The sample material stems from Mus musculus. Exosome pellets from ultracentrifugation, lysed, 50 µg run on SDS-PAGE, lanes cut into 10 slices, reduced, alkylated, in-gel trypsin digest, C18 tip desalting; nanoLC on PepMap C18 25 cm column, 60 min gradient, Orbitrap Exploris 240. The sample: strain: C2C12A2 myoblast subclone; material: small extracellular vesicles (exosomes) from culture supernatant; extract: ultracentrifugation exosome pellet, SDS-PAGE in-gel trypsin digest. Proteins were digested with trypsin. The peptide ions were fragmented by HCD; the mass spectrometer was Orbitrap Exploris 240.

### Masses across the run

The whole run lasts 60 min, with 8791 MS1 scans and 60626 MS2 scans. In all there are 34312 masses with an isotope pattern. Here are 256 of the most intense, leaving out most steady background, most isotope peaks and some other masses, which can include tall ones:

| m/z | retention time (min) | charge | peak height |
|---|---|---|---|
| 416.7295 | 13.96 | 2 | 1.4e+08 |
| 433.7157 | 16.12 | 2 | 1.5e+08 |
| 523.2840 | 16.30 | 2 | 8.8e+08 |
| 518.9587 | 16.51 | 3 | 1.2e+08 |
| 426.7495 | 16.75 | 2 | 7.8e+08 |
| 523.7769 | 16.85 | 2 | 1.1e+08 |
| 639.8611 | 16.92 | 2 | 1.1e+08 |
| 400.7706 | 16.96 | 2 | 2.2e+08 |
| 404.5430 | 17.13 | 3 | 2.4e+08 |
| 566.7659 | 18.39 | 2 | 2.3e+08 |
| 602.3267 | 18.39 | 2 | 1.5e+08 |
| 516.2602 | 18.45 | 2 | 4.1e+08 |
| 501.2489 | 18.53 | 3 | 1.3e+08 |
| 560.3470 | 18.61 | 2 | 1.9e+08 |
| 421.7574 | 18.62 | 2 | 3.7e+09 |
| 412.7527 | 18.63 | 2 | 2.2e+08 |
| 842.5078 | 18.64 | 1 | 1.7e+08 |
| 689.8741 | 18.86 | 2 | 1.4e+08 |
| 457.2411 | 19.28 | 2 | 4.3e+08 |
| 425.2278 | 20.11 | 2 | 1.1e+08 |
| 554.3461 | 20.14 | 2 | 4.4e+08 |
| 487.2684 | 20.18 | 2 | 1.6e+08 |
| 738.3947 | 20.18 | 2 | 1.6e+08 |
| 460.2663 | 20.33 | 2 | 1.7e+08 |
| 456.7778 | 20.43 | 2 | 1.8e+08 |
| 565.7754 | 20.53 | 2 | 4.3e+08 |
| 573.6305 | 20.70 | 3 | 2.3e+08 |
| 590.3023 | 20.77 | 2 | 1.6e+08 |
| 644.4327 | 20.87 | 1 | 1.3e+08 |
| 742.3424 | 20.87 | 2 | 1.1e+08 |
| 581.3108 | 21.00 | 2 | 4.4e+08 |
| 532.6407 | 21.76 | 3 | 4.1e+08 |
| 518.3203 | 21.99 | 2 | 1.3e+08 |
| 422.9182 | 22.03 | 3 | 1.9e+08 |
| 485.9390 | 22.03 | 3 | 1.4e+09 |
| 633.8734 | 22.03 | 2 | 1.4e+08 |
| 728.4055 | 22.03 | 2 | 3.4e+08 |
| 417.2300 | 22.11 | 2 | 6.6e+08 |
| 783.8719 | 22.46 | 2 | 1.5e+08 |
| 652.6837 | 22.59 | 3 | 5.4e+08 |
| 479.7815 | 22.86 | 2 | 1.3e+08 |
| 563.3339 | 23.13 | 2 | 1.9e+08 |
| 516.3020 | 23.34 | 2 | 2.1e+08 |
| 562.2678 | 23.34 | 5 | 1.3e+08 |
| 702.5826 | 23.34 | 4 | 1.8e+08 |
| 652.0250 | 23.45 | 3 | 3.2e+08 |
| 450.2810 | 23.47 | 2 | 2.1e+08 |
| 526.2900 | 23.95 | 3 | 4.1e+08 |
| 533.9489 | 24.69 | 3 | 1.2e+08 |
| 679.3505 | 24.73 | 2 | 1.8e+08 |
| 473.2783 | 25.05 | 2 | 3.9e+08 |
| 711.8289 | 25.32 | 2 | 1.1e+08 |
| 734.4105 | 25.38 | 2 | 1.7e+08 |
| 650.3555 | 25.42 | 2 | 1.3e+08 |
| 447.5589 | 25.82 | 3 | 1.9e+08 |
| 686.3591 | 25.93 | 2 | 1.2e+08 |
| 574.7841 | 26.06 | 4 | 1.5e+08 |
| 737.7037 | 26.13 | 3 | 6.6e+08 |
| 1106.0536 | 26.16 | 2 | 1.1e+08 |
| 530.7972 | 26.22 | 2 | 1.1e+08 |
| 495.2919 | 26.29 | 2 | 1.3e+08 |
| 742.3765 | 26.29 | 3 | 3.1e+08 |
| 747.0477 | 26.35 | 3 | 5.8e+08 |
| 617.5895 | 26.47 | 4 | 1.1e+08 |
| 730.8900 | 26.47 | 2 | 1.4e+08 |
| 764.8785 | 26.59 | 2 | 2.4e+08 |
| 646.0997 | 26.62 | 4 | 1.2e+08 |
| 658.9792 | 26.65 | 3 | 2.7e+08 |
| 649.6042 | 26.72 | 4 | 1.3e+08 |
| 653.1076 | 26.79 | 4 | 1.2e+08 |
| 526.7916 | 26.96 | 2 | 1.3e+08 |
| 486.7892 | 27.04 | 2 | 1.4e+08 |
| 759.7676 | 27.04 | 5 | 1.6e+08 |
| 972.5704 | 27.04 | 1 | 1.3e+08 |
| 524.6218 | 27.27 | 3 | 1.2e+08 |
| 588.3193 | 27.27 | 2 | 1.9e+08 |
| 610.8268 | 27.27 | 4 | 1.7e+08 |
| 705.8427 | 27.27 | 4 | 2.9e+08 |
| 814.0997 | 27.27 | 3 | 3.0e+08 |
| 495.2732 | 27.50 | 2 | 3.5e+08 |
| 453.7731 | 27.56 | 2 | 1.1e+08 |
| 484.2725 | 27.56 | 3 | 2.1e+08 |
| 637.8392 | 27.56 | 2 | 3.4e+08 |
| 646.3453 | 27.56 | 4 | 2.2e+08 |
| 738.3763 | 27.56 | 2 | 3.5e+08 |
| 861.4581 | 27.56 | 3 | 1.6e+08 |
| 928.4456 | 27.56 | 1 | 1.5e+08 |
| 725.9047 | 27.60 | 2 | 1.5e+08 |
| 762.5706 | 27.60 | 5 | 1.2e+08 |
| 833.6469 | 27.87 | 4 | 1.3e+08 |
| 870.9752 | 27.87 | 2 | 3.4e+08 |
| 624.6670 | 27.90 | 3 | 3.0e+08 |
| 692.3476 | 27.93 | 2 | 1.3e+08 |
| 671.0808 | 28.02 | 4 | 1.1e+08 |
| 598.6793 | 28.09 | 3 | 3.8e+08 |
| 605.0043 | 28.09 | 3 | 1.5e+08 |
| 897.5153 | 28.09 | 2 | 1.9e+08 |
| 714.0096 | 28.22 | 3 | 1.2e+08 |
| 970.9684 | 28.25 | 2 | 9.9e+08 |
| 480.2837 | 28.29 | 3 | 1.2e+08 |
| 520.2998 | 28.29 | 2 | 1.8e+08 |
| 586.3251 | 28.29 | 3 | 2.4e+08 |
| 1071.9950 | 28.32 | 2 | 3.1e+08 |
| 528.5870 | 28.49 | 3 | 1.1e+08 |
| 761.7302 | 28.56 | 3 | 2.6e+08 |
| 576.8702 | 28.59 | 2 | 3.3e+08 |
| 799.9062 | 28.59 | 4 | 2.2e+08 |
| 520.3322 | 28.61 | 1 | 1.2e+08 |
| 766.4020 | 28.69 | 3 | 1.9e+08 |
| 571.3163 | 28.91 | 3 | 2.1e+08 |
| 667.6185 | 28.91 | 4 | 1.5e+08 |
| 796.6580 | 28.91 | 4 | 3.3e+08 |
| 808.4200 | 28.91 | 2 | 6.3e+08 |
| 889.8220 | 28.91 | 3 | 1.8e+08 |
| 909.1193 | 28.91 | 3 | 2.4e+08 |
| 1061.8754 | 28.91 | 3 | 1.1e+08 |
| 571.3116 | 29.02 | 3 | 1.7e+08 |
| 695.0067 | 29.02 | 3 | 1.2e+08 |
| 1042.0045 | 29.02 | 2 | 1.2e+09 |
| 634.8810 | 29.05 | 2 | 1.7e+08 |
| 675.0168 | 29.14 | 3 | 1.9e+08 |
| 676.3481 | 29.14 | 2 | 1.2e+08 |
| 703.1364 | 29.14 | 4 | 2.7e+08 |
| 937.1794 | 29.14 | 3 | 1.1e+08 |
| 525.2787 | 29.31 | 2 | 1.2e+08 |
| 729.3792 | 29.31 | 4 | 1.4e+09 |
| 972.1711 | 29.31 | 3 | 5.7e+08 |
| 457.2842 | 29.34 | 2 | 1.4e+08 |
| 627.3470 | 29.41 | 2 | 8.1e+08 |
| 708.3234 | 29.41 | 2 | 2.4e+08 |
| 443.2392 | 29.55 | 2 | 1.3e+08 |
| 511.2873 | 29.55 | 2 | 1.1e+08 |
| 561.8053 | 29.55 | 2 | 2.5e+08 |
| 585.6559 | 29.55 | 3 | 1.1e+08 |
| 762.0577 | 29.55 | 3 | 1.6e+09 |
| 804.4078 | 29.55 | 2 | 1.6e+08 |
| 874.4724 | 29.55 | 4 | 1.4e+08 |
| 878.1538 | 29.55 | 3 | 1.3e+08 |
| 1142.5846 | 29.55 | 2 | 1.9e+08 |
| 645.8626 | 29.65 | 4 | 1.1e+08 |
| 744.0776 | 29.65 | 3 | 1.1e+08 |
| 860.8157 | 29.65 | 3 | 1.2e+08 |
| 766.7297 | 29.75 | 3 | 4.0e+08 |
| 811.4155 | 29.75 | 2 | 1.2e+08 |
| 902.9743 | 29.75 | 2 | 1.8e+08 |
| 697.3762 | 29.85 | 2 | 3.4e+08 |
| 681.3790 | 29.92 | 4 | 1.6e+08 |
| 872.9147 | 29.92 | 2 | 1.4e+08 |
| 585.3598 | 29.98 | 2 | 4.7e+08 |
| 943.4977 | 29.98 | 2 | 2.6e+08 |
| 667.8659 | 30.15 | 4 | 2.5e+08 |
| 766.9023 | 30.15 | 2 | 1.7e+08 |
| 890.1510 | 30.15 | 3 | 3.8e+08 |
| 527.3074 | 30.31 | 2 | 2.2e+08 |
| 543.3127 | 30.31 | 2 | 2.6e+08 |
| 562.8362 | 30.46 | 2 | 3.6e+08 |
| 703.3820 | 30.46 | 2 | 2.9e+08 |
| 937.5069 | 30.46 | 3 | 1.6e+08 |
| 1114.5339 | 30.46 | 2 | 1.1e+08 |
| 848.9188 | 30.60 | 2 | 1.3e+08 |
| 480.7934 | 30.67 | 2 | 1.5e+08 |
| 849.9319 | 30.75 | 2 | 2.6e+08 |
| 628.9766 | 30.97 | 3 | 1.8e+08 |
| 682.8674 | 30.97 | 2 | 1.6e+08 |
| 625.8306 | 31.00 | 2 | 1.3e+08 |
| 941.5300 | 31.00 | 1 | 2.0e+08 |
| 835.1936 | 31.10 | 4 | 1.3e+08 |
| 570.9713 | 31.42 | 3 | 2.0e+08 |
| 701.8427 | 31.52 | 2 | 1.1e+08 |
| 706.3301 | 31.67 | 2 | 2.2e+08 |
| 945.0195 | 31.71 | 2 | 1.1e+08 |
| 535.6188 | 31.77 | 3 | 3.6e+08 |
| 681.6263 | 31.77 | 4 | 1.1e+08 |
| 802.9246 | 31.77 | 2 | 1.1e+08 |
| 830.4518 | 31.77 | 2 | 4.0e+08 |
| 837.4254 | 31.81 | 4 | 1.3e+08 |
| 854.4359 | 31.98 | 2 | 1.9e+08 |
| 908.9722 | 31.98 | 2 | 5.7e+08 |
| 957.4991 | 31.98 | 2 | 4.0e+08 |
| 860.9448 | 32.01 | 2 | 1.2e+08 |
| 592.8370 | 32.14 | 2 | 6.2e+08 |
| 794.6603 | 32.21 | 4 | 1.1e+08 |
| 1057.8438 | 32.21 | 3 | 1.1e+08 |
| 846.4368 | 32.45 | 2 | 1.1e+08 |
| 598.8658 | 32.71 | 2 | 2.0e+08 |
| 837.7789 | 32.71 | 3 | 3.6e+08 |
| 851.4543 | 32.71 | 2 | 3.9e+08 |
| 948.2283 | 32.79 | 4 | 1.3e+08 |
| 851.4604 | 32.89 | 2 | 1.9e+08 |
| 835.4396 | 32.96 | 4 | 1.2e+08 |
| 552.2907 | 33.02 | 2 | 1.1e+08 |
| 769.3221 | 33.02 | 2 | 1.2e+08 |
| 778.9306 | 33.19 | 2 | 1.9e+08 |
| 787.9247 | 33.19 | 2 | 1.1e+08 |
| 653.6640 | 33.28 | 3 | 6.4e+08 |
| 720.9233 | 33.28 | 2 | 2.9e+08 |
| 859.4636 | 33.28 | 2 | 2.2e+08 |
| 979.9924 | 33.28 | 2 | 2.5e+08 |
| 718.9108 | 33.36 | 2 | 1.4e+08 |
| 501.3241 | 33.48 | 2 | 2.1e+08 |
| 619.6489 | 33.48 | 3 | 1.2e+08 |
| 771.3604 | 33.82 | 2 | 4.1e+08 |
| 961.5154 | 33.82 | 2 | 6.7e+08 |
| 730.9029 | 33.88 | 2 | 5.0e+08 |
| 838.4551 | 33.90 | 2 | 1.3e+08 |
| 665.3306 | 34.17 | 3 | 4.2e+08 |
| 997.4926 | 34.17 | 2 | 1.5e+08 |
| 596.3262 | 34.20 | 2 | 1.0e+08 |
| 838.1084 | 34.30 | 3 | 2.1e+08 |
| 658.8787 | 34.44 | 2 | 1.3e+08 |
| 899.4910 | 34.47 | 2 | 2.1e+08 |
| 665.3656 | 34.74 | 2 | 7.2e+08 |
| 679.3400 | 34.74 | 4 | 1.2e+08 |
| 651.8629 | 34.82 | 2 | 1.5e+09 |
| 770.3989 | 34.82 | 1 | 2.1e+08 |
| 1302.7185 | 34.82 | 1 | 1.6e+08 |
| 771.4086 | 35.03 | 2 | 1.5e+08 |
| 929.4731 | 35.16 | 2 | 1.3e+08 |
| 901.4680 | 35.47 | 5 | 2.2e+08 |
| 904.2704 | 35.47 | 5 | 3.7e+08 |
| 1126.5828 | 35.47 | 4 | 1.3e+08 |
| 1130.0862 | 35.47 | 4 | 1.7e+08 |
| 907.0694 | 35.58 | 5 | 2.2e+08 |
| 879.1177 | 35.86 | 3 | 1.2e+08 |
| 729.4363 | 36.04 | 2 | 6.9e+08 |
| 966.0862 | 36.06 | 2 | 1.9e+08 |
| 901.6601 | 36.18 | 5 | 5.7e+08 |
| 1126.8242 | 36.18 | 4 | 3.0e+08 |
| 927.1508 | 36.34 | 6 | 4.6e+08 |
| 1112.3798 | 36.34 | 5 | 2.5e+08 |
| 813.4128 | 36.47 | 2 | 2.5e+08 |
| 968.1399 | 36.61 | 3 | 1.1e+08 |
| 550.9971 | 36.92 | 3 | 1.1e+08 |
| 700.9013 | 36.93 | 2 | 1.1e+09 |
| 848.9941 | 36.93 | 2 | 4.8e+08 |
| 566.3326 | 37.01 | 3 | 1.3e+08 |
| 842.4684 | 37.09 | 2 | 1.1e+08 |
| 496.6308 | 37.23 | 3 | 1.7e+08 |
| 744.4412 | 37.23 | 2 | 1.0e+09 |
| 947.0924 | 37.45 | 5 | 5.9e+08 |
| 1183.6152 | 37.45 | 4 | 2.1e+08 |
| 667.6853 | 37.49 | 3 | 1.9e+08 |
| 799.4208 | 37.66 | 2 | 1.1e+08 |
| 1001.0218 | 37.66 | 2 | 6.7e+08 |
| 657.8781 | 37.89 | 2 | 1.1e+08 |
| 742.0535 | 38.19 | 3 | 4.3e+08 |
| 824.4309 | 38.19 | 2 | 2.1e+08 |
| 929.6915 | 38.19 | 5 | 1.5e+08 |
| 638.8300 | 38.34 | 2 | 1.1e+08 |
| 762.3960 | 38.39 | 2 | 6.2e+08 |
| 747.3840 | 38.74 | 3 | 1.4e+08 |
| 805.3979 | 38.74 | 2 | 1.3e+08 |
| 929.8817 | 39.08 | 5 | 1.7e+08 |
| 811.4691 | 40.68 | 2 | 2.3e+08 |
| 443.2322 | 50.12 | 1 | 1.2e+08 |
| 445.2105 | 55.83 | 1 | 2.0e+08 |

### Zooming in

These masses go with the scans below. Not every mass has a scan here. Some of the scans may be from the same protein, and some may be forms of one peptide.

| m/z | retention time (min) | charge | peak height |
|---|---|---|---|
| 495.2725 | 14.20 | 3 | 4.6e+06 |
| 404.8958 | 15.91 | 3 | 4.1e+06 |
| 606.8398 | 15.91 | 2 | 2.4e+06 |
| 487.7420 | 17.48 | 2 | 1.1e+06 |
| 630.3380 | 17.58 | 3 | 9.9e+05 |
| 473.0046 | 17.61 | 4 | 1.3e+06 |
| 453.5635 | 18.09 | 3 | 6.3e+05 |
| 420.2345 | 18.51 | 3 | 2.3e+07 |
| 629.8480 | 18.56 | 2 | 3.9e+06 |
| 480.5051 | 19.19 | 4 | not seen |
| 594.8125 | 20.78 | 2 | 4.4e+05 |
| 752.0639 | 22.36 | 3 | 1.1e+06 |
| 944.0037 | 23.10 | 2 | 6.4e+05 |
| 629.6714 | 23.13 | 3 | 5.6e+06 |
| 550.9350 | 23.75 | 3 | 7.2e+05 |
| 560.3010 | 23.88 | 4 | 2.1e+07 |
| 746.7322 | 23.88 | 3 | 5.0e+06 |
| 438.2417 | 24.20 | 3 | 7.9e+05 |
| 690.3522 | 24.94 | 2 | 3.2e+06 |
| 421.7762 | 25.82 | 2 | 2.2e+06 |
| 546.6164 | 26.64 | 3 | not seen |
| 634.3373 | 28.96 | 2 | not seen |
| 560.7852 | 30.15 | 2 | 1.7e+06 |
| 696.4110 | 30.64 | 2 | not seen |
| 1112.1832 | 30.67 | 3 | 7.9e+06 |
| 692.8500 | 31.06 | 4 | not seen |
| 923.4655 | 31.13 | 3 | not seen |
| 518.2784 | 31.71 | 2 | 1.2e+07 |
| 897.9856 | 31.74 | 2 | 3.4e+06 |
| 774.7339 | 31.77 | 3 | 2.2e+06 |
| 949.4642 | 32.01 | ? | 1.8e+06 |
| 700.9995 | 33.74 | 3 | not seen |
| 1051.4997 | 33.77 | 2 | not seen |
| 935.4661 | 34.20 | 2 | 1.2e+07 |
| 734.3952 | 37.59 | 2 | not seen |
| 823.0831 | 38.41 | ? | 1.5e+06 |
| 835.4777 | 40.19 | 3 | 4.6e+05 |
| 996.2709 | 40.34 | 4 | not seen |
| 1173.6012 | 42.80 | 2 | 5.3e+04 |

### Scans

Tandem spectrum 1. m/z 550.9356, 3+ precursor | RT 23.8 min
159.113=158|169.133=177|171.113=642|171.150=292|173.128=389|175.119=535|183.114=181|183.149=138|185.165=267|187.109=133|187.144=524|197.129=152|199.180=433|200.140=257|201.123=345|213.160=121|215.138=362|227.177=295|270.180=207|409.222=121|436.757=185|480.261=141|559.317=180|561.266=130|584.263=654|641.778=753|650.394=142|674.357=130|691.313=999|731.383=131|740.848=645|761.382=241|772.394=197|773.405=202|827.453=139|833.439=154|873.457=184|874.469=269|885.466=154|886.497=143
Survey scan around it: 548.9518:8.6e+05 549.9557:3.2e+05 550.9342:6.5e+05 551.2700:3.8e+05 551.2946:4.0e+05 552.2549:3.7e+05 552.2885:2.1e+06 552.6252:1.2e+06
Possible identities:
- GLVVDMNGFEEERR: 90%
Source protein: Alanine--tRNA ligase, cytoplasmic (Aars1, Q8BGQ7)
Peak labels: y11(2+) at 691.313, y10(2+) at 641.778, y9(2+) at 584.263, y12(2+) at 740.848, b2 at 171.113, y1 at 175.119, b3 at 270.180

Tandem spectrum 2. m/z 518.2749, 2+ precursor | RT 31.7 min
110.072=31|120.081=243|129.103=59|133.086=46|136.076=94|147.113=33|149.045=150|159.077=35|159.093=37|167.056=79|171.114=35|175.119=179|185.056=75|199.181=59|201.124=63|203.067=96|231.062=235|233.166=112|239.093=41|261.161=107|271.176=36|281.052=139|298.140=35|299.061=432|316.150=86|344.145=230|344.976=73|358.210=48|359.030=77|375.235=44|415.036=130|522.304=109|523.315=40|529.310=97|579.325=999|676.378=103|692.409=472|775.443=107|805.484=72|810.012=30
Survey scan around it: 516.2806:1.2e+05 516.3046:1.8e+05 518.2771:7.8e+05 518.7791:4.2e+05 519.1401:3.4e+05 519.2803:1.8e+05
Possible identities:
- DDLLGFSLR: 99%
Source protein: Phosphoserine aminotransferase (Psat1, Q99K85)
Peak labels: y5 at 579.325, y6 at 692.409, imm(F) at 120.081, b2 at 231.062, b3 at 344.145, y1 at 175.119, y4 at 522.304, a2 at 203.067, a3 at 316.150, int SL at 201.124, y3-NH3 at 358.210, y3 at 375.235, y2-NH3 at 271.176, int LG at 171.114

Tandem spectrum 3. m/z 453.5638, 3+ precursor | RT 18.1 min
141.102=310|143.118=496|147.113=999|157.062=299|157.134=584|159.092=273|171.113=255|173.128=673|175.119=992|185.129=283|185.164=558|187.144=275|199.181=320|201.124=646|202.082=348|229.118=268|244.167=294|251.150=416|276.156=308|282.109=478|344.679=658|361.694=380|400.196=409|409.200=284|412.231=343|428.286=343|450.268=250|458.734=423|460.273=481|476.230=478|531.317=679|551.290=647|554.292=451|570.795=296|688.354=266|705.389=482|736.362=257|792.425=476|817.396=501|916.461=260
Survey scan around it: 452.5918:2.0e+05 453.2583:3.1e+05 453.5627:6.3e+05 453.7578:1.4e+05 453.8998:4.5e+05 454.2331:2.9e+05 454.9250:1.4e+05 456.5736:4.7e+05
Possible identities:
- SNQLVEHFTQR: 99%
Source protein: Chondroitin sulfate proteoglycan 4 (Cspg4, Q8VHY0)
Peak labels: y1 at 175.119, y5(2+) at 344.679, y4 at 551.290, y6 at 817.396, y7(2+) at 458.734, y6-H2O(2+) at 400.196, b2 at 202.082, y9-NH3(2+) at 570.795, y6(2+) at 409.200, y5 at 688.354, y7 at 916.461

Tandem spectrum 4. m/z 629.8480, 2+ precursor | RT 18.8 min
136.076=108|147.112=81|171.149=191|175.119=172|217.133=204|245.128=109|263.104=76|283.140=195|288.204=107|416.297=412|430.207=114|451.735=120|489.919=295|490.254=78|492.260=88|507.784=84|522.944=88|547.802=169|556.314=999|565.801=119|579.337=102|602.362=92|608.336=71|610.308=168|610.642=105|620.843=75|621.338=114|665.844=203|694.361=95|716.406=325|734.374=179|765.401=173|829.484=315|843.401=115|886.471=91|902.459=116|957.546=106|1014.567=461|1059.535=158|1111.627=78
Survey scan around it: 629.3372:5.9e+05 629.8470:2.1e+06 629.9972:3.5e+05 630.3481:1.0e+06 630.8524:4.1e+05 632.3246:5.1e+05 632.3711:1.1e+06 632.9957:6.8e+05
Possible identities:
- FPGQLNADLRK: 99%
Source protein: Tubulin beta-5 chain (Tubb5, P99024) (or a close relative)
Peak labels: y10(2+) at 556.314, y9 at 1014.567, y3 at 416.297, y6 at 716.406, y7 at 829.484, a2 at 217.133, int PGQ at 283.140, y10-NH3(2+) at 547.802, b8 at 843.401, b4 at 430.207, precursor-NH3(2+) at 621.338, b2 at 245.128, y8 at 957.546, y5 at 602.362, y9(2+) at 507.784, y1 at 147.112, y10 at 1111.627, precursor-H2O(2+) at 620.843

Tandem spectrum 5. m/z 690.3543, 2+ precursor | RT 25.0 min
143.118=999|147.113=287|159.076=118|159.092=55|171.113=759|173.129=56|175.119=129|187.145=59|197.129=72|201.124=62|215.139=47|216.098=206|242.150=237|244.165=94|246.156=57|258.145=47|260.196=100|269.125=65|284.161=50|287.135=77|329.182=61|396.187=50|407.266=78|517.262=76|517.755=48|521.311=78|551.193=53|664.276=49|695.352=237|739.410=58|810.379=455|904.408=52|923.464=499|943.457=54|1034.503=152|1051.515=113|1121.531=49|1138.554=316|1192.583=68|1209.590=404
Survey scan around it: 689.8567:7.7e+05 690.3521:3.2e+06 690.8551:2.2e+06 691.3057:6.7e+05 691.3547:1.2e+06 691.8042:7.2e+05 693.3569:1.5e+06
Possible identities:
- AVASQLDC[+71.0371]NFLK: 99%
Source protein: 26S proteasome regulatory subunit 10B (Psmc6, P62334)
Peak labels: a2 at 143.118, b2 at 171.113, y7 at 923.464, y6 at 810.379, y10 at 1209.590, y9 at 1138.554, y1 at 147.113, b3 at 242.150, y5 at 695.352, int SQ at 216.098, y8-NH3 at 1034.503, int AS at 159.076, y8 at 1051.515, y2 at 260.196, y4 at 521.311, y3 at 407.266, int ASQ at 287.135, y8-H2O(2+) at 517.262, int ASQ-H2O at 269.125, b4 at 329.182, int DC[+71.0371]NF at 551.193, y9-NH3 at 1121.531, y8-NH3(2+) at 517.755, int VAS at 258.145

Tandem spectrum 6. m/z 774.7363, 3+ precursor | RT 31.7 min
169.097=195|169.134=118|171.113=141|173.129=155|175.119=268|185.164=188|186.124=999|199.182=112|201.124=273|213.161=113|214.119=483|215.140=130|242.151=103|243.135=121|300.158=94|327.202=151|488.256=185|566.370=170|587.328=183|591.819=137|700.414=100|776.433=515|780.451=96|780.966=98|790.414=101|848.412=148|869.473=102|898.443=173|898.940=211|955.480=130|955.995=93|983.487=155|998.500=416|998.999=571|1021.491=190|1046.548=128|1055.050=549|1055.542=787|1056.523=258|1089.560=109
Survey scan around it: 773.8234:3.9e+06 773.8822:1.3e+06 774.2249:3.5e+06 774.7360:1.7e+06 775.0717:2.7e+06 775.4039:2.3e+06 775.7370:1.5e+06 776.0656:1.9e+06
Possible identities:
- NVLSLTDRGEFFNELVGQQR: 90%
Source protein: Integrin beta-1 (Itgb1, P09055)
Peak labels: a2 at 186.124, y17(2+)+i at 998.999, y18(2+) at 1055.050, b2 at 214.119, y17(2+) at 998.500, y1 at 175.119, y15(2+)+i at 898.940, y4 at 488.256, y5 at 587.328, y15(2+) at 898.443, b3 at 327.202, y6 at 700.414

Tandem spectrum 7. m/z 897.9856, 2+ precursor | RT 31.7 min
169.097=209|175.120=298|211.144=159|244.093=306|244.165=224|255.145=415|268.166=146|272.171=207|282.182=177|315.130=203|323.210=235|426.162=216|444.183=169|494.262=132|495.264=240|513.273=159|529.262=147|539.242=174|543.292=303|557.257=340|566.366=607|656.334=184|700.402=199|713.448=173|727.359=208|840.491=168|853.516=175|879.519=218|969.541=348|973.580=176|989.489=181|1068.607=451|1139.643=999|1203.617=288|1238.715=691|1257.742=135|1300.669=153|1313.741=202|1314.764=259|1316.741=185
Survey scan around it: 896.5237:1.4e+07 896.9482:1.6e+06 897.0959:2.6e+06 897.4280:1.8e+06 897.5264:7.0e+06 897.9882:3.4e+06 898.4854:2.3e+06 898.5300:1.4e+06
Possible identities:
- EADQLVAVEALIHASTK: 90%
Source protein: Protein unc-45 homolog B (Unc45b, Q8CGY6)
Peak labels: y11 at 1139.643, y12 at 1238.715, y10 at 1068.607, y9 at 969.541, b5 at 557.257, y5 at 543.292, b4-H2O at 426.162, b7 at 727.359, int ADQ at 315.130, b6 at 656.334, b5-H2O at 539.242, y8 at 840.491, a5 at 529.262

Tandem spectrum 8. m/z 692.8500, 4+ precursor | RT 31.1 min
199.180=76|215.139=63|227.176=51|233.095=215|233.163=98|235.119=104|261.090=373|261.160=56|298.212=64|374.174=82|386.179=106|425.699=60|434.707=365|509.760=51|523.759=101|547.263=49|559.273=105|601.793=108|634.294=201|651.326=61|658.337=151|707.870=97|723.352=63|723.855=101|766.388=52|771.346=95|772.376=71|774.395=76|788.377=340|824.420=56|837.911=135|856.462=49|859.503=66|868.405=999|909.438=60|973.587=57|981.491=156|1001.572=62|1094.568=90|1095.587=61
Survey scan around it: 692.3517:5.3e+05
Possible identities:
- MEIVDHALHALTDEVIIPHSGWER: 99%
Source protein: Catenin delta-1 (Ctnnd1, P30999)
Peak labels: y7 at 868.405, b2 at 261.090, y7(2+) at 434.707, b14(2+) at 788.377, a2 at 233.095, y5 at 634.294, y8 at 981.491, b15(2+) at 837.911, y6(2+) at 386.179, b10(2+) at 559.273, int PH at 235.119, b9(2+) at 523.759, b13(2+) at 723.855, y6 at 771.346, y9 at 1094.568, b3 at 374.174, int II-CO at 199.180, int LT at 215.139, y7-H2O(2+) at 425.699, int II at 227.176, y4 at 547.263

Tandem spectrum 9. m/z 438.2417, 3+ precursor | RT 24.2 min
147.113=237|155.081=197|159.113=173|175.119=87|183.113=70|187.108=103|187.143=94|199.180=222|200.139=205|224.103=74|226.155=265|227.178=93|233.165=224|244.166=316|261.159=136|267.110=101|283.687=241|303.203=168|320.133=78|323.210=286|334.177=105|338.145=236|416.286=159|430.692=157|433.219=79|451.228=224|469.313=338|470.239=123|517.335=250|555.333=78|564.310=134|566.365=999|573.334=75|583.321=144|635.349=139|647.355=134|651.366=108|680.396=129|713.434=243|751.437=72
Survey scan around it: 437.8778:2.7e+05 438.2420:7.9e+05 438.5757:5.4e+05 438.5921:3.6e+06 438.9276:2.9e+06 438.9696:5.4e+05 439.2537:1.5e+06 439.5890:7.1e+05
Possible identities:
- LLLLHGADMMAK: 90%
Source protein: Ankyrin repeat domain-containing protein 2 (Ankrd2, Q9WV06)
Peak labels: y1 at 147.113, a2 at 199.180, y2-H2O at 200.139, y8(2+) at 430.692, b2 at 227.178
Likely interfering peptide: EHALLAYTLGVK [z=3] - b2 at 267.110, y3 at 303.203, b3 at 338.145, y4 at 416.286, b4 at 451.228, y5 at 517.335, b5 at 564.310, b6 at 635.349, y6 at 680.396, y7 at 751.437

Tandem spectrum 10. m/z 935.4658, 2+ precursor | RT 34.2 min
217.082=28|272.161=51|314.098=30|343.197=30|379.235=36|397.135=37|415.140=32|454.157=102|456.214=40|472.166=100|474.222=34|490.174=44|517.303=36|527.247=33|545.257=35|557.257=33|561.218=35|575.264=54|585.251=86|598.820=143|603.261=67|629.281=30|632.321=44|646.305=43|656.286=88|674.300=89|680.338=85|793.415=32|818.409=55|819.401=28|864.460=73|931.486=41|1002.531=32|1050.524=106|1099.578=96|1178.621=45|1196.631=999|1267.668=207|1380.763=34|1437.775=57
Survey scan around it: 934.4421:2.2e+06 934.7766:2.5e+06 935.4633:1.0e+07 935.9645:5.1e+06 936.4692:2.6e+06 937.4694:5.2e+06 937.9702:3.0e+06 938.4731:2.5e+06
Possible identities:
- ESDTGLAPPALWDLAADK: 99%
Source protein: 26S proteasome regulatory subunit 7 (Psmc2, P46471)
Peak labels: y11 at 1196.631, y12 at 1267.668, y11(2+) at 598.820, b5-H2O at 472.166, y10 at 1099.578, b7 at 674.300, b7-H2O at 656.286, b6-H2O at 585.251, int PPALWD at 680.338, b6 at 603.261, y14 at 1437.775, y7 at 818.409, a6 at 575.264, int TGL at 272.161, y11-H2O at 1178.621, b5 at 490.174, y6 at 632.321, a7 at 646.305, y8 at 931.486, y5 at 517.303, int LAPP at 379.235, y13 at 1380.763, b4-H2O at 415.140, y9 at 1002.531, int TGLA at 343.197, b3-H2O at 314.098, b2 at 217.082

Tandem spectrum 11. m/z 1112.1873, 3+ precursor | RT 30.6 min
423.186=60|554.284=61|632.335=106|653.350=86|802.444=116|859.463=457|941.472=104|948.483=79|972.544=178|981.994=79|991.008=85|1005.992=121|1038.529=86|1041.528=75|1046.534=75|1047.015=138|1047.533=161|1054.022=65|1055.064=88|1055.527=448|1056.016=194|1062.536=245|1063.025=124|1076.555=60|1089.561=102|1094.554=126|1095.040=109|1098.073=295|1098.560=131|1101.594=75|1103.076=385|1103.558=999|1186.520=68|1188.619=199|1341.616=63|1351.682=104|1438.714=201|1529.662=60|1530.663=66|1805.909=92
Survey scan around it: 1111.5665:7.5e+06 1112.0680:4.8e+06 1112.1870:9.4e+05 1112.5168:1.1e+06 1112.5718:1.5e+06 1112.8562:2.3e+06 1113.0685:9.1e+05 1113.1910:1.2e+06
Possible identities:
- EVDPLVYNMSHEDPGNVSYSEIGGLSEQIR: 90%
Source protein: 26S proteasome regulatory subunit 10B (Psmc6, P62334)
Peak labels: y8 at 859.463, y13 at 1438.714, y11 at 1188.619, y9 at 972.544, y7 at 802.444, y5 at 632.335, y12 at 1351.682, y17 at 1805.909, b6 at 653.350, y10 at 1101.594, b13+i at 1530.663, y24(2+) at 1341.616, b5 at 554.284, b13 at 1529.662, b4-H2O at 423.186

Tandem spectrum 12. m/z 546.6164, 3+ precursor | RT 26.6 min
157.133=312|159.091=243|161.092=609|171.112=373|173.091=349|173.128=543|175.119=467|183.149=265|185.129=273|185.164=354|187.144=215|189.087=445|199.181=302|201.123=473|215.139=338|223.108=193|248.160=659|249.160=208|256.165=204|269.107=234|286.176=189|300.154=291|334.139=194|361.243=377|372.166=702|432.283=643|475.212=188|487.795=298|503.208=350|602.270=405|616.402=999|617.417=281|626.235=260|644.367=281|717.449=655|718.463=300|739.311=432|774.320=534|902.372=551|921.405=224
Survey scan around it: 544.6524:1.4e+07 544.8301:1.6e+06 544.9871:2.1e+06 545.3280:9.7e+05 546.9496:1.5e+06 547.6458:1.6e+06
Possible identities:
- YAHMVN[+0.9840]GFTALALTK: 95%
Source protein: Adenylosuccinate synthetase isozyme 1 (Adss1, P28650)
Peak labels: y6 at 616.402, b3 at 372.166, y2 at 248.160, y7 at 717.449, y4 at 432.283, b7 at 774.320, b5 at 602.270, y3 at 361.243, b4 at 503.208, b8 at 921.405, int ALA at 256.165, int TAL at 286.176, a4 at 475.212

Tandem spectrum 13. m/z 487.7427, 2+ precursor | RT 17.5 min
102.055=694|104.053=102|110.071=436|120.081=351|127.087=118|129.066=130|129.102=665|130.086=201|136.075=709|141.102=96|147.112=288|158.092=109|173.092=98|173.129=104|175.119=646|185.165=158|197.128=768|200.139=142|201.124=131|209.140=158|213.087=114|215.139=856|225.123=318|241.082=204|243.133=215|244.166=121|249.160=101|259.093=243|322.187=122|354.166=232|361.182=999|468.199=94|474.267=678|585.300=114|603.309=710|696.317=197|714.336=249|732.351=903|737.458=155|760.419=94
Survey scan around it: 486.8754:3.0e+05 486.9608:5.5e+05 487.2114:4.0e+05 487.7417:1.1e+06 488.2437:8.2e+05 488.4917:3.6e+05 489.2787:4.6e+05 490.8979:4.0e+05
Possible identities:
- EELELGER: 99%
Source protein: Phosphatidylinositol glycan anchor biosynthesis, class Q (Pigq, Q3TD14)
Peak labels: y3 at 361.182, y5 at 603.309, a1 at 102.055, y4 at 474.267, y1 at 175.119, b2 at 259.093, b3-H2O at 354.166, b2-H2O at 241.082, y5-H2O at 585.300, y1-NH3 at 158.092

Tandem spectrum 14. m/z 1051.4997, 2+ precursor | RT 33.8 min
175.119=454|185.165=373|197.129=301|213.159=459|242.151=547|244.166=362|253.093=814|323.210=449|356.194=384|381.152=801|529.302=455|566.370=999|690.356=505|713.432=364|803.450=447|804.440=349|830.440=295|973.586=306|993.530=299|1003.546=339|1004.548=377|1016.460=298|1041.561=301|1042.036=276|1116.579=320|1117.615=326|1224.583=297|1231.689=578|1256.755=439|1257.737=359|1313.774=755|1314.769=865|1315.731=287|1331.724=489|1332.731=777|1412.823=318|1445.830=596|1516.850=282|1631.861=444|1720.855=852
Possible identities:
- DHQPC[+71.0371]IIFMDEIDAIGGR as its M+1 isotope: 45%
Source protein: 26S proteasome regulatory subunit 10B (Psmc6, P62334), if the peptide is right
Peak labels: y15 at 1720.855, b2 at 253.093, b3 at 381.152, y1 at 175.119, y8 at 830.440

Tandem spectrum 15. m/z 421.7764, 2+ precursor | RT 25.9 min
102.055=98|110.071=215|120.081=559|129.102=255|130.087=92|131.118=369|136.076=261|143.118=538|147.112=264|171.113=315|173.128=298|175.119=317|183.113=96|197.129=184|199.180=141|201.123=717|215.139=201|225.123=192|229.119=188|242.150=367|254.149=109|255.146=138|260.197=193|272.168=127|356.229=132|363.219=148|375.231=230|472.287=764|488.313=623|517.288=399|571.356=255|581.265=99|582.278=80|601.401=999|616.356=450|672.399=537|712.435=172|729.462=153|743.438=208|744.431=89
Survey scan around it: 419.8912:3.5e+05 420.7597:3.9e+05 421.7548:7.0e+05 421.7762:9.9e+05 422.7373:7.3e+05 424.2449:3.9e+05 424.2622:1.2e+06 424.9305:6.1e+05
Possible identities:
- LQILSLR: 30%
- LQIISLR: 30%
- IQLLSLR: 30%
The I/L forms fit the peaks equally well.
Source protein: Ras suppressor protein 1 (Rsu1, Q01730) (or a close relative)
Peak labels for the first candidate: y5 at 601.401, y4 at 488.313, b2 at 242.150, y1 at 175.119, y3 at 375.231, b2-NH3 at 225.123, y6-NH3 at 712.435, y6 at 729.462, y6-H2O(2+) at 356.229
Likely interfering peptide: VATVSLPR [z=2] - b2 at 171.113, y4 at 472.287, y5 at 571.356, y6 at 672.399, y7 at 743.438

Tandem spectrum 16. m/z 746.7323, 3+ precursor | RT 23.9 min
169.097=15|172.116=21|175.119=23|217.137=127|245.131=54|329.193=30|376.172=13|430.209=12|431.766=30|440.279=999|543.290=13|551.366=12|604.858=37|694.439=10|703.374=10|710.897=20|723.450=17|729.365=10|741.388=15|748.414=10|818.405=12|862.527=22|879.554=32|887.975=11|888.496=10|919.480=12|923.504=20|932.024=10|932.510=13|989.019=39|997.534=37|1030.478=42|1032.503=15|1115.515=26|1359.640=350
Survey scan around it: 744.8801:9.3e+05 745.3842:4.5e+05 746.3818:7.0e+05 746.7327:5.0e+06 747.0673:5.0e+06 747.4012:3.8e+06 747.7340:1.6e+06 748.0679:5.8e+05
Possible identities:
- MIMATNRPDTLDPALLRPGR: 90%
Source protein: 26S proteasome regulatory subunit 10B (Psmc6, P62334)
Peak labels: y8(2+) at 440.279, b12 at 1359.640, a2 at 217.137, b2 at 245.131, b9 at 1030.478, y18-NH3(2+) at 989.019, y11(2+) at 604.858, y18(2+) at 997.534, y8 at 879.554, y8-NH3(2+) at 431.766, y3 at 329.193, y1 at 175.119, y8-NH3 at 862.527, y17-NH3(2+) at 923.504, y13(2+) at 710.897, int PA at 169.097, b3 at 376.172, b7 at 818.405, int PALLR at 551.366, y16-NH3(2+) at 887.975, y6-NH3 at 694.439

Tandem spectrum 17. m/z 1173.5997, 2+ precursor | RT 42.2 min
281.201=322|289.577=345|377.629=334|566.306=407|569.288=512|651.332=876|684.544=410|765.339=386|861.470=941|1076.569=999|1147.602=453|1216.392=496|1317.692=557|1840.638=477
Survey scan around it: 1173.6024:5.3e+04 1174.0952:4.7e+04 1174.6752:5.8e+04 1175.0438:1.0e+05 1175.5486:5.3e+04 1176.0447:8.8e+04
Possible identities:
- IVEGWDAEKGIAPWQVMLFR as its M+1 isotope: 60%
Source protein: Prothrombin (F2, P19221), if the peptide is right
Peak labels: y8 at 1076.569, y11 at 1317.692, y9 at 1147.602, y4 at 566.306

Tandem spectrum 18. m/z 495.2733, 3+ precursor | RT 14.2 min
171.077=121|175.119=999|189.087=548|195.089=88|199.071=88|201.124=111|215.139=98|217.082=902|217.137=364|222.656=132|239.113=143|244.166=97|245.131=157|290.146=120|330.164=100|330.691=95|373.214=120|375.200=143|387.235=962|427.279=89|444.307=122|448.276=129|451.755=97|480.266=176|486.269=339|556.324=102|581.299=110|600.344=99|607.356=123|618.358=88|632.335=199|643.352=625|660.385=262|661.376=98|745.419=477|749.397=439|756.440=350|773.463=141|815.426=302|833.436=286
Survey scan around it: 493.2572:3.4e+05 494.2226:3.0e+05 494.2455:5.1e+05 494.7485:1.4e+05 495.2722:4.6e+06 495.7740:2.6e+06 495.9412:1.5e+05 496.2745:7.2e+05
Possible identities:
- THGVVIQPAYKDR: 99%
Source protein: OX-2 membrane glycoprotein (Cd200, O54901)
Peak labels: y1 at 175.119, y6 at 749.397, y6(2+) at 375.200, b2 at 239.113, b6 at 607.356, y2 at 290.146, y4 at 581.299

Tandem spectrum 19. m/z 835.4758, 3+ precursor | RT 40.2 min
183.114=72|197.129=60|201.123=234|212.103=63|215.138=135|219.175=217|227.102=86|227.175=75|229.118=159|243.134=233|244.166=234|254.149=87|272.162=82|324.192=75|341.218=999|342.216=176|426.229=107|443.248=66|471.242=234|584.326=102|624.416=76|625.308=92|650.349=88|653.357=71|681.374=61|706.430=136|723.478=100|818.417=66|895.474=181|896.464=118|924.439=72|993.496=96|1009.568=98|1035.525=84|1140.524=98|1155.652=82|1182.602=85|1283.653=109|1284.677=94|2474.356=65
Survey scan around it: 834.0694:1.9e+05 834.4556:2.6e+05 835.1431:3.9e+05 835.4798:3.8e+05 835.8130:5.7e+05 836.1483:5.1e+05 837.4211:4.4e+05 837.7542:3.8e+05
Possible identities:
- EVIELPLTN[+0.9840]PELFQRVGIIPPK as its M+1 isotope: 50%
- EVIELPLTNPELFQ[+0.9840]RVGIIPPK as its M+1 isotope: 30%
- EVIELPLTNPELFQRVGIIPPK as its M+2 isotope: 5%
Either deamidation, or the instrument picked a heavier isotope.
Source protein: 26S proteasome regulatory subunit 10B (Psmc6, P62334)
Peak labels for the first candidate: y3 at 341.218, a2 at 201.123, b4 at 471.242, y2 at 244.166, int IE at 243.134, b2 at 229.118, int LT at 215.138, b5 at 584.326, y7 at 723.478, b9-NH3 at 993.496, int PE at 227.102, y6 at 624.416, b3-H2O at 324.192, int II at 227.175, a4 at 443.248, b6 at 681.374, int LT-H2O at 197.129

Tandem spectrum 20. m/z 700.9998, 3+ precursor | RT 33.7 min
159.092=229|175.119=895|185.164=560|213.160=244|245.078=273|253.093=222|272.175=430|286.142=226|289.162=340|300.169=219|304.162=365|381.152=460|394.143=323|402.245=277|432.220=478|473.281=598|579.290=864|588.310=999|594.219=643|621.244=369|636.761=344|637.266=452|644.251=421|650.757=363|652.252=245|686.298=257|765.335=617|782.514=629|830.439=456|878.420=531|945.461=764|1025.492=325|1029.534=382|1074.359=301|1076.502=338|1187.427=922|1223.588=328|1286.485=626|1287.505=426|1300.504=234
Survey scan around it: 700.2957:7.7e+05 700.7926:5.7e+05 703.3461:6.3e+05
Possible identities:
- DHQPC[+71.0371]IIFMDEIDAIGGR: 99%
Source protein: 26S proteasome regulatory subunit 10B (Psmc6, P62334)
Peak labels: y6 at 588.310, y1 at 175.119, y9 at 945.461, b6 at 765.335, y5 at 473.281, b7 at 878.420, b3 at 381.152, y8 at 830.439, y3 at 289.162, y10 at 1076.502, b8 at 1025.492, int FMD at 394.143, y4 at 402.245, int DE at 245.078, b5 at 652.252, y6-NH3(2+) at 286.142, b2 at 253.093

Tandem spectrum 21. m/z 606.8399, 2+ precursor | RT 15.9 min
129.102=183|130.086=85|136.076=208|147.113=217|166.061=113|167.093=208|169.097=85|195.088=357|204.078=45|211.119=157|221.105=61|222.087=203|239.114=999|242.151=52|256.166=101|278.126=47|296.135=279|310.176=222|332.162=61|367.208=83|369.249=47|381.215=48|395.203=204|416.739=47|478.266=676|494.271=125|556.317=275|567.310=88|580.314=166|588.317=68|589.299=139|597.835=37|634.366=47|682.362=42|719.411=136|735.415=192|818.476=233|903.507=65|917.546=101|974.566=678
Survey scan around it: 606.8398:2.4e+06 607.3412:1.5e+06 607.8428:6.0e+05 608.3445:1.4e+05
Possible identities:
- THGVVIQPAYK: 99%
Source protein: OX-2 membrane glycoprotein (Cd200, O54901)
Peak labels: b2 at 239.114, y9 at 974.566, y4 at 478.266, int HG at 195.088, b3 at 296.135, y10(2+) at 556.317, y7 at 818.476, y2 at 310.176, y1 at 147.113, imm(Y) at 136.076, int HG-CO at 167.093, b4 at 395.203, b7 at 735.415, y1-H2O at 129.102, a2 at 211.119, y5-NH3 at 589.299, y6 at 719.411, b5 at 494.271, int GVV at 256.166, y8 at 917.546, int PA at 169.097, y1-NH3 at 130.086, a4 at 367.208, b9 at 903.507, b2-H2O at 221.105, int PAY at 332.162, int IQ at 242.151, y3 at 381.215, int GVVI at 369.249, b8(2+) at 416.739, b3-H2O at 278.126, precursor-H2O(2+) at 597.835

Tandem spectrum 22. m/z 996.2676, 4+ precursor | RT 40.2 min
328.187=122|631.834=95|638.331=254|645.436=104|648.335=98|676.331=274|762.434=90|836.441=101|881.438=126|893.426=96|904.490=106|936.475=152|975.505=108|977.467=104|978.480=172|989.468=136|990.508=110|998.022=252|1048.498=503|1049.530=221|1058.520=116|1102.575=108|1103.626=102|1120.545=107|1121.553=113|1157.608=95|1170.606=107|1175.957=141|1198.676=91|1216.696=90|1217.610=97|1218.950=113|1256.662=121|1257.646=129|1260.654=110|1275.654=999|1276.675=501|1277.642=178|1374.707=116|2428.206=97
Possible identities:
- LHFFMPGFAPLTSRGSQQYRALTVPELTQQVFDAK as its M+1 isotope: 60%
Source protein: Tubulin beta-5 chain (Tubb5, P99024), if the peptide is right
Peak labels: y11 at 1275.654, b9 at 1048.498, b5 at 676.331, y11(2+) at 638.331, b28(3+) at 1049.530, y8 at 936.475, y11-H2O at 1257.646, y12 at 1374.707, y30(3+) at 1102.575, b8 at 977.467, a5 at 648.335

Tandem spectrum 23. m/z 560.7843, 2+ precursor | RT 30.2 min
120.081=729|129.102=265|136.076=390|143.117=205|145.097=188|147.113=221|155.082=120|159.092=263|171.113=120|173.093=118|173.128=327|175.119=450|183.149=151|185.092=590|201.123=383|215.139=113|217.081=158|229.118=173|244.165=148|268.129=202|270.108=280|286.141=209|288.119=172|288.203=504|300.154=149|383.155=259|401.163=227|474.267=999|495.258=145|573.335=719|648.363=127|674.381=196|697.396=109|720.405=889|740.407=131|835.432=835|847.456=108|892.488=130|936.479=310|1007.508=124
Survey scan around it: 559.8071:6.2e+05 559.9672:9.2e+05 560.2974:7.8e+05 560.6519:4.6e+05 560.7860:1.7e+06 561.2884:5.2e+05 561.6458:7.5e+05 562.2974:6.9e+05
Possible identities:
- [+42.0106]-AATDFVGEIR: 99%
Source protein: Small integral membrane protein 5 (Smim5, Q8BT42)
Peak labels: y4 at 474.267, y6 at 720.405, y7 at 835.432, imm(F) at 120.081, y5 at 573.335, b2 at 185.092, y2 at 288.203, y1 at 175.119, y8 at 936.479, int ATD-H2O at 270.108, b4-H2O at 383.155, b4 at 401.163, b3 at 286.141, b3-H2O at 268.129, int AT-CO at 145.097, int ATD at 288.119, int TD at 217.081, int GEI at 300.154, y9-H2O(2+) at 495.258, y9 at 1007.508, int AT-H2O at 155.082, int AT at 173.093

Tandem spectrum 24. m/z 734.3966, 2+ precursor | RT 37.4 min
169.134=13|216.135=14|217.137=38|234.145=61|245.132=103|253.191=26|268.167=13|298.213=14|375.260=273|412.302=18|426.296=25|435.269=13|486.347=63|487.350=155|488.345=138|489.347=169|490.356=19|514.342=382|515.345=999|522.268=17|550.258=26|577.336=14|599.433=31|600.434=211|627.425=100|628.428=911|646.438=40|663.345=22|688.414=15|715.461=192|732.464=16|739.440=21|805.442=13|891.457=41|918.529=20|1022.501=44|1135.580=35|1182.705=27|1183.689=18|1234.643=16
Possible identities:
- [-17.0265]-QITSHLLDMLVSK: 90%
Source protein: Protein unc-45 homolog B (Unc45b, Q8CGY6)
Peak labels: y2 at 234.145, b9 at 1022.501, b8 at 891.457, b10 at 1135.580, b5 at 550.258, b6 at 663.345, y8 at 918.529, a5 at 522.268, b11 at 1234.643, y5 at 577.336, y2-H2O at 216.135, y7 at 805.442

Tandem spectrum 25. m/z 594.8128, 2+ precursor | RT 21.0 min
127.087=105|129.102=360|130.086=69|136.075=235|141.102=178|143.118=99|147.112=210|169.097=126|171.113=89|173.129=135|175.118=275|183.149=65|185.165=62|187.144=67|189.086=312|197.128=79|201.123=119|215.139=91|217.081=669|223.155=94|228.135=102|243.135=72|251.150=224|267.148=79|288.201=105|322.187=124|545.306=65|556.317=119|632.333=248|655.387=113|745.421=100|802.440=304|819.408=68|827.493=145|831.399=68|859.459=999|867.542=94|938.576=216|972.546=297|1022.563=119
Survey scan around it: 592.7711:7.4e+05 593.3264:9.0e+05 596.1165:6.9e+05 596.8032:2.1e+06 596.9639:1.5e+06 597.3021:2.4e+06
Against scan 11, this peptide measures about 2145.93 Da lighter. Recurring here: scan 11's y5, y7, y8 and y9.
Possible identities:
- SEIGGLSEQIR: 99%
Source protein: 26S proteasome regulatory subunit 10B (Psmc6, P62334)
Peak labels: y8 at 859.459, b2 at 217.081, a2 at 189.086, y7 at 802.440, y9 at 972.546, y1 at 175.118, y5 at 632.333, int LS-CO at 173.129, int LS at 201.123, y2 at 288.201, int IGG at 228.135, y6 at 745.421, int IG-CO at 143.118, int EI-CO at 215.139, int IG at 171.113, int EI at 243.135, y4 at 545.306

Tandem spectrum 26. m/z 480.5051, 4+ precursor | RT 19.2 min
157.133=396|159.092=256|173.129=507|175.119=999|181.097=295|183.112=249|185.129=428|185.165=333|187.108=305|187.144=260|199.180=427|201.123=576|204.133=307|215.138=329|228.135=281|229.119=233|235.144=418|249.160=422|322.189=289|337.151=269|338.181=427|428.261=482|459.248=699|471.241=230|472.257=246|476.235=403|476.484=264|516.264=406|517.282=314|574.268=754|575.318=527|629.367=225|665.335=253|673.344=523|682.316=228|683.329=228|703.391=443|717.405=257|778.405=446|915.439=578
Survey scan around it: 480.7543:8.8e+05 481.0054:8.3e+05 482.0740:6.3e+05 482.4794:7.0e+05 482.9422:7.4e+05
Possible identities:
- IQHHIYVLNQVDHFR: 99%
Source protein: Beta-1,4-galactosyltransferase 7 (B4galt7, Q8R087)
Peak labels: y1 at 175.119, y4 at 574.268, y3 at 459.248, y7 at 915.439, y5 at 673.344, b4 at 516.264, y2 at 322.189

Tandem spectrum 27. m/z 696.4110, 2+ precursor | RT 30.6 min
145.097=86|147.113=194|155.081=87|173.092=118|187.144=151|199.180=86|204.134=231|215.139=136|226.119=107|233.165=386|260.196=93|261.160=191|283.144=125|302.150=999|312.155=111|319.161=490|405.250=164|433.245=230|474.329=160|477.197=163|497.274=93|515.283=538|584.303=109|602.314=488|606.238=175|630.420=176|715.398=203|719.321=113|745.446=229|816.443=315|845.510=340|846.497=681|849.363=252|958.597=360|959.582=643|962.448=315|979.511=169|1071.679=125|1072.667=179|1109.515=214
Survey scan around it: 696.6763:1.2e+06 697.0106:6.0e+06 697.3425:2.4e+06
Possible identities:
- ATFIITN[+0.9840]GVTLLK: 99%
Source protein: Protein unc-45 homolog B (Unc45b, Q8CGY6)
Peak labels: b3-H2O at 302.150, y8 at 846.497, y9 at 959.582, b4 at 433.245, y7 at 745.446, y1 at 147.113, y10 at 1072.667, y6 at 630.420, a4 at 405.250, y4 at 474.329, b2 at 173.092, y2 at 260.196, b2-H2O at 155.081, a2 at 145.097

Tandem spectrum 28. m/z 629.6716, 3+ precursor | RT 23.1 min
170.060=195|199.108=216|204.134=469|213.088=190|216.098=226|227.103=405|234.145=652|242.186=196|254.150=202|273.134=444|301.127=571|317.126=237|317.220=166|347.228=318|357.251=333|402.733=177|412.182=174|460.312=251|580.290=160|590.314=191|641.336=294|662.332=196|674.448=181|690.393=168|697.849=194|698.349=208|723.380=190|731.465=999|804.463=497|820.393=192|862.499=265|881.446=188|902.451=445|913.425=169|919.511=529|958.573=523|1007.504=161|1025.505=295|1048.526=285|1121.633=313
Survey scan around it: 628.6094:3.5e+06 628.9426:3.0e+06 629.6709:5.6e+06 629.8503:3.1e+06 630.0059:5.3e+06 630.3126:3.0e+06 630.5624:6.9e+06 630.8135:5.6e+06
Possible identities:
- LTHSLGGGTGSGMGTLLISK: 90%
Source protein: Tubulin beta-5 chain (Tubb5, P99024) (or a close relative)
Peak labels: y7 at 731.465, y2 at 234.145, y3 at 347.228, b12 at 1025.505, y8 at 862.499, y4 at 460.312, int GGT at 216.098, b8 at 723.380, b10 at 881.446, y6 at 674.448, b12-H2O at 1007.504

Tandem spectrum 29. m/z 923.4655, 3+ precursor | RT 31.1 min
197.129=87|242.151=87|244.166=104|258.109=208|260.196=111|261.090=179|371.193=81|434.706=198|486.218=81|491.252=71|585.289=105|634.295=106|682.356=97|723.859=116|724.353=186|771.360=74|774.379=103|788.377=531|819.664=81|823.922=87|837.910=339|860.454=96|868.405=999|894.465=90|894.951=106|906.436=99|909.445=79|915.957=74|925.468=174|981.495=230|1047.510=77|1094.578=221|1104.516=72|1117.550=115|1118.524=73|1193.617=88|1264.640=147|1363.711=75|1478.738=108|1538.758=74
Same neutral mass as scan 8, at another charge and at about the same time. Recurring here: scan 8's b14(2+), b15(2+), y5, y6, y7, y7(2+), y8 and y9.
Possible identities:
- MEIVDHALHALTDEVIIPHSGWER: 90%
Source protein: Catenin delta-1 (Ctnnd1, P30999)
Peak labels: y7 at 868.405, b14(2+) at 788.377, b15(2+) at 837.910, y8 at 981.495, y9 at 1094.578, y7(2+) at 434.706, b2 at 261.090, b13(2+) at 723.859, b10 at 1117.550, y5 at 634.295, b16(2+) at 894.465, b8 at 909.445, y6 at 771.360, y13 at 1538.758, y8(2+) at 491.252

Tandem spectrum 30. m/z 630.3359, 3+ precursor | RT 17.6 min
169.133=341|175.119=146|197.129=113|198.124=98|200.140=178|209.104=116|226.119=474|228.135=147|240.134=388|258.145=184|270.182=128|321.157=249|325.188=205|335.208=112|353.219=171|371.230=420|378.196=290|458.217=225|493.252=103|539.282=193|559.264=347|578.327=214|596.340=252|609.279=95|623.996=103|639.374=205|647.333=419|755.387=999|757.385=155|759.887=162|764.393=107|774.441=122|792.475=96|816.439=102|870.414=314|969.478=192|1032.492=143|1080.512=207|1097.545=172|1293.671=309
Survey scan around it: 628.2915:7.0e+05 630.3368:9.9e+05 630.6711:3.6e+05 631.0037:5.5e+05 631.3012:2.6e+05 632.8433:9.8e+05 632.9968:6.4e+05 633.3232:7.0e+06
Possible identities:
- EKLPQPVQVDPVTHC[+71.0371]K: 99%
Source protein: Integrin beta-1 (Itgb1, P09055)
Peak labels: y6 at 755.387, int PQ at 226.119, b3 at 371.230, y11(2+) at 647.333, b2-H2O at 240.134, y4 at 559.264, int PV-CO at 169.133, y7 at 870.414, y11 at 1293.671, y6(2+) at 378.196, b5 at 596.340, y2 at 321.157, y3 at 458.217, b5-H2O at 578.327, y9-NH3 at 1080.512, int QPV at 325.188, int PVQVD at 539.282, y8 at 969.478, b2 at 258.145, int VQ-CO at 200.140, y9 at 1097.545, b3-H2O at 353.219, y13(2+) at 759.887, int VQ at 228.135, b7-H2O at 774.441, int PV at 197.129, y14(2+) at 816.439, int PQ-CO at 198.124, b7 at 792.475, int PVTHC[+71.0371] at 609.279

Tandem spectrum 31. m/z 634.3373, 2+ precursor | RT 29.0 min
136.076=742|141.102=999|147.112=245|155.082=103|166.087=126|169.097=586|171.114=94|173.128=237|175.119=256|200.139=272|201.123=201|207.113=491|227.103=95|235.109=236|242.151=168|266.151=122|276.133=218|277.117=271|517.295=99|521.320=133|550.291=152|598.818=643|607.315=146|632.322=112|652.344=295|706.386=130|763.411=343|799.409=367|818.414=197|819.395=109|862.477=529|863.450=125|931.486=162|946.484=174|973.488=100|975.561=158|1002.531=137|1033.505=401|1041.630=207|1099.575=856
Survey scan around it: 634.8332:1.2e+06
Against scan 10, the neutral mass is about 602.26 Da lighter. The peaks in common include scan 10's y5, y6, y7, y8, y9, y10 and y11(2+).
Possible identities:
- APPALWDLAADK: 99%
Source protein: 26S proteasome regulatory subunit 7 (Psmc2, P46471)
Peak labels: a2 at 141.102, y10 at 1099.575, y11(2+) at 598.818, b2 at 169.097, y1 at 147.112, y7 at 818.414, y8 at 931.486, y10(2+) at 550.291, y9 at 1002.531, b3 at 266.151, y6 at 632.322, y5 at 517.295

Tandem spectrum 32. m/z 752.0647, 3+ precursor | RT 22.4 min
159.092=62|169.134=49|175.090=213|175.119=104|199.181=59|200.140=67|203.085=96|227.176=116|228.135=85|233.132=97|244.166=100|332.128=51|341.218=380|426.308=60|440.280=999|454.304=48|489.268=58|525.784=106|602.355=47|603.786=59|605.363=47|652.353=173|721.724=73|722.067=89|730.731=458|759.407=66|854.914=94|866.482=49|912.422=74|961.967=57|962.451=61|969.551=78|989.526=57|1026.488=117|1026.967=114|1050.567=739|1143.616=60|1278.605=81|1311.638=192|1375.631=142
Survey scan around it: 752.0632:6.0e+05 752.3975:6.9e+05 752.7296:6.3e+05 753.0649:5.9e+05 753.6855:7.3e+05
Possible identities:
- M[+15.9949]IMATNRPDTLDPALLRPGR: 35%
- MIM[+15.9949]ATNRPDTLDPALLRPGR: 25%
The doubt is over which residue is modified.
Source protein: 26S proteasome regulatory subunit 10B (Psmc6, P62334), if the peptide is right
Peak labels for the first candidate: y8(2+) at 440.280, precursor-CH4SO(3+) at 730.731, b12-CH4SO at 1311.638, b12 at 1375.631, y1 at 175.119, a2 at 233.132

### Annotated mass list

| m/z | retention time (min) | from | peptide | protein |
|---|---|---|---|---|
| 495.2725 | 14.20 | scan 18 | THGVVIQPAYKDR | Cd200 |
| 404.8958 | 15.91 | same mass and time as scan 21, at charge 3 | THGVVIQPAYK | Cd200 |
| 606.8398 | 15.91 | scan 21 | THGVVIQPAYK | Cd200 |
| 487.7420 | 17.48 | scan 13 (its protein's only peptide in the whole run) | EELELGER | Pigq (rests on one peptide) |
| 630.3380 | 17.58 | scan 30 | EKLPQPVQVDPVTHC[+71.0371]K | Itgb1 |
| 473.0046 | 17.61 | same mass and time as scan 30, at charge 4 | EKLPQPVQVDPVTHC[+71.0371]K | Itgb1 |
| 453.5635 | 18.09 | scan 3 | SNQLVEHFTQR | Cspg4 |
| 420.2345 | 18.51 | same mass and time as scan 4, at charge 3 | FPGQLNADLRK | Tubb5 (or a close relative) |
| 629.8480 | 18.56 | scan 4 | FPGQLNADLRK | Tubb5 (or a close relative) |
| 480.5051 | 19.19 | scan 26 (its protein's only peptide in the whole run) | IQHHIYVLNQVDHFR | B4galt7 (rests on one peptide) |
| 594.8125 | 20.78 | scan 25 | SEIGGLSEQIR | Psmc6 |
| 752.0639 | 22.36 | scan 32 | M[+15.9949]IMATNRPDTLDPALLRPGR (only a guess) | Psmc6, if the peptide is right |
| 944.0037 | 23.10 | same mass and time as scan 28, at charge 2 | LTHSLGGGTGSGMGTLLISK | Tubb5 (or a close relative) |
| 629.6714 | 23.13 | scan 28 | LTHSLGGGTGSGMGTLLISK | Tubb5 (or a close relative) |
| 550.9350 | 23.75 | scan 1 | GLVVDMNGFEEERR | Aars1 |
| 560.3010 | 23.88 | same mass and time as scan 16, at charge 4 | MIMATNRPDTLDPALLRPGR | Psmc6 |
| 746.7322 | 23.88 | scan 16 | MIMATNRPDTLDPALLRPGR | Psmc6 |
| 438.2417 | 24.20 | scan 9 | LLLLHGADMMAK | Ankrd2 |
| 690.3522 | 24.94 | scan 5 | AVASQLDC[+71.0371]NFLK | Psmc6 |
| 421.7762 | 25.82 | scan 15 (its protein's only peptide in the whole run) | LQILSLR (I or L uncertain) | Rsu1 (or a close relative) (rests on one peptide) |
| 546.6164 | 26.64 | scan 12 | YAHMVN[+0.9840]GFTALALTK | Adss1 |
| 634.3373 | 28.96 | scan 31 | APPALWDLAADK | Psmc2 |
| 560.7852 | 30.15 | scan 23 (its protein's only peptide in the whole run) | [+42.0106]-AATDFVGEIR | Smim5 (rests on one peptide) |
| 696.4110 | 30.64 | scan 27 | ATFIITN[+0.9840]GVTLLK | Unc45b |
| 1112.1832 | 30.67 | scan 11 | EVDPLVYNMSHEDPGNVSYSEIGGLSEQIR | Psmc6 |
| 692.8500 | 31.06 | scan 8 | MEIVDHALHALTDEVIIPHSGWER | Ctnnd1 |
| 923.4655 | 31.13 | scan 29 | MEIVDHALHALTDEVIIPHSGWER | Ctnnd1 |
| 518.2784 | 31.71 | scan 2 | DDLLGFSLR | Psat1 |
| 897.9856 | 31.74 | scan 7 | EADQLVAVEALIHASTK | Unc45b |
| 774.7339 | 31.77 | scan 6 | NVLSLTDRGEFFNELVGQQR | Itgb1 |
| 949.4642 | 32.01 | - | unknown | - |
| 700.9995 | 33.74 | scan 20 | DHQPC[+71.0371]IIFMDEIDAIGGR | Psmc6 |
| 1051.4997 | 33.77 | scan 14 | DHQPC[+71.0371]IIFMDEIDAIGGR as its M+1 isotope (only a guess) | Psmc6, if the peptide is right |
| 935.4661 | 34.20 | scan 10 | ESDTGLAPPALWDLAADK | Psmc2 |
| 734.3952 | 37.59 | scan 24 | [-17.0265]-QITSHLLDMLVSK | Unc45b |
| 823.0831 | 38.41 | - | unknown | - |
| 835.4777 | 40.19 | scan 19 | EVIELPLTN[+0.9840]PELFQRVGIIPPK as its M+1 isotope (uncertain) | Psmc6 |
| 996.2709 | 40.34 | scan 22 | LHFFMPGFAPLTSRGSQQYRALTVPELTQQVFDAK as its M+1 isotope (uncertain) | Tubb5, if the peptide is right |
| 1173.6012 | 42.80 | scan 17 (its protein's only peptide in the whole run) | IVEGWDAEKGIAPWQVMLFR as its M+1 isotope (uncertain) | F2, if the peptide is right (rests on one peptide) |

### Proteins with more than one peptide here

- Scans 4 and 28: 2 peptides of Tubulin beta-5 chain (Tubb5, P99024). These scans cover residues 135-154 and 242-252 of its 444 residues. Each could also come from a close relative. Scan 22 may belong here too.
- Scans 5, 11, 16, 19, 20 and 25: 6 peptides of 26S proteasome regulatory subunit 10B (Psmc6, P62334). These scans cover residues 114-143, 147-168, 186-197, 224-241 and 275-294 of its 389 residues. Scans 14 and 32 may belong here too.
- Scans 6 and 30: 2 peptides of Integrin beta-1 (Itgb1, P09055). These scans cover residues 221-240 and 677-692 of its 798 residues.
- Scans 7, 24 and 27: 3 peptides of Protein unc-45 homolog B (Unc45b, Q8CGY6). These scans cover residues 277-289, 435-451 and 455-467 of its 931 residues.
- Scans 10 and 31: 2 peptides of 26S proteasome regulatory subunit 7 (Psmc2, P46471). These scans cover residues 67-84 of its 433 residues.
- Scans 18 and 21: 2 peptides of OX-2 membrane glycoprotein (Cd200, O54901). These scans cover residues 81-93 of its 278 residues.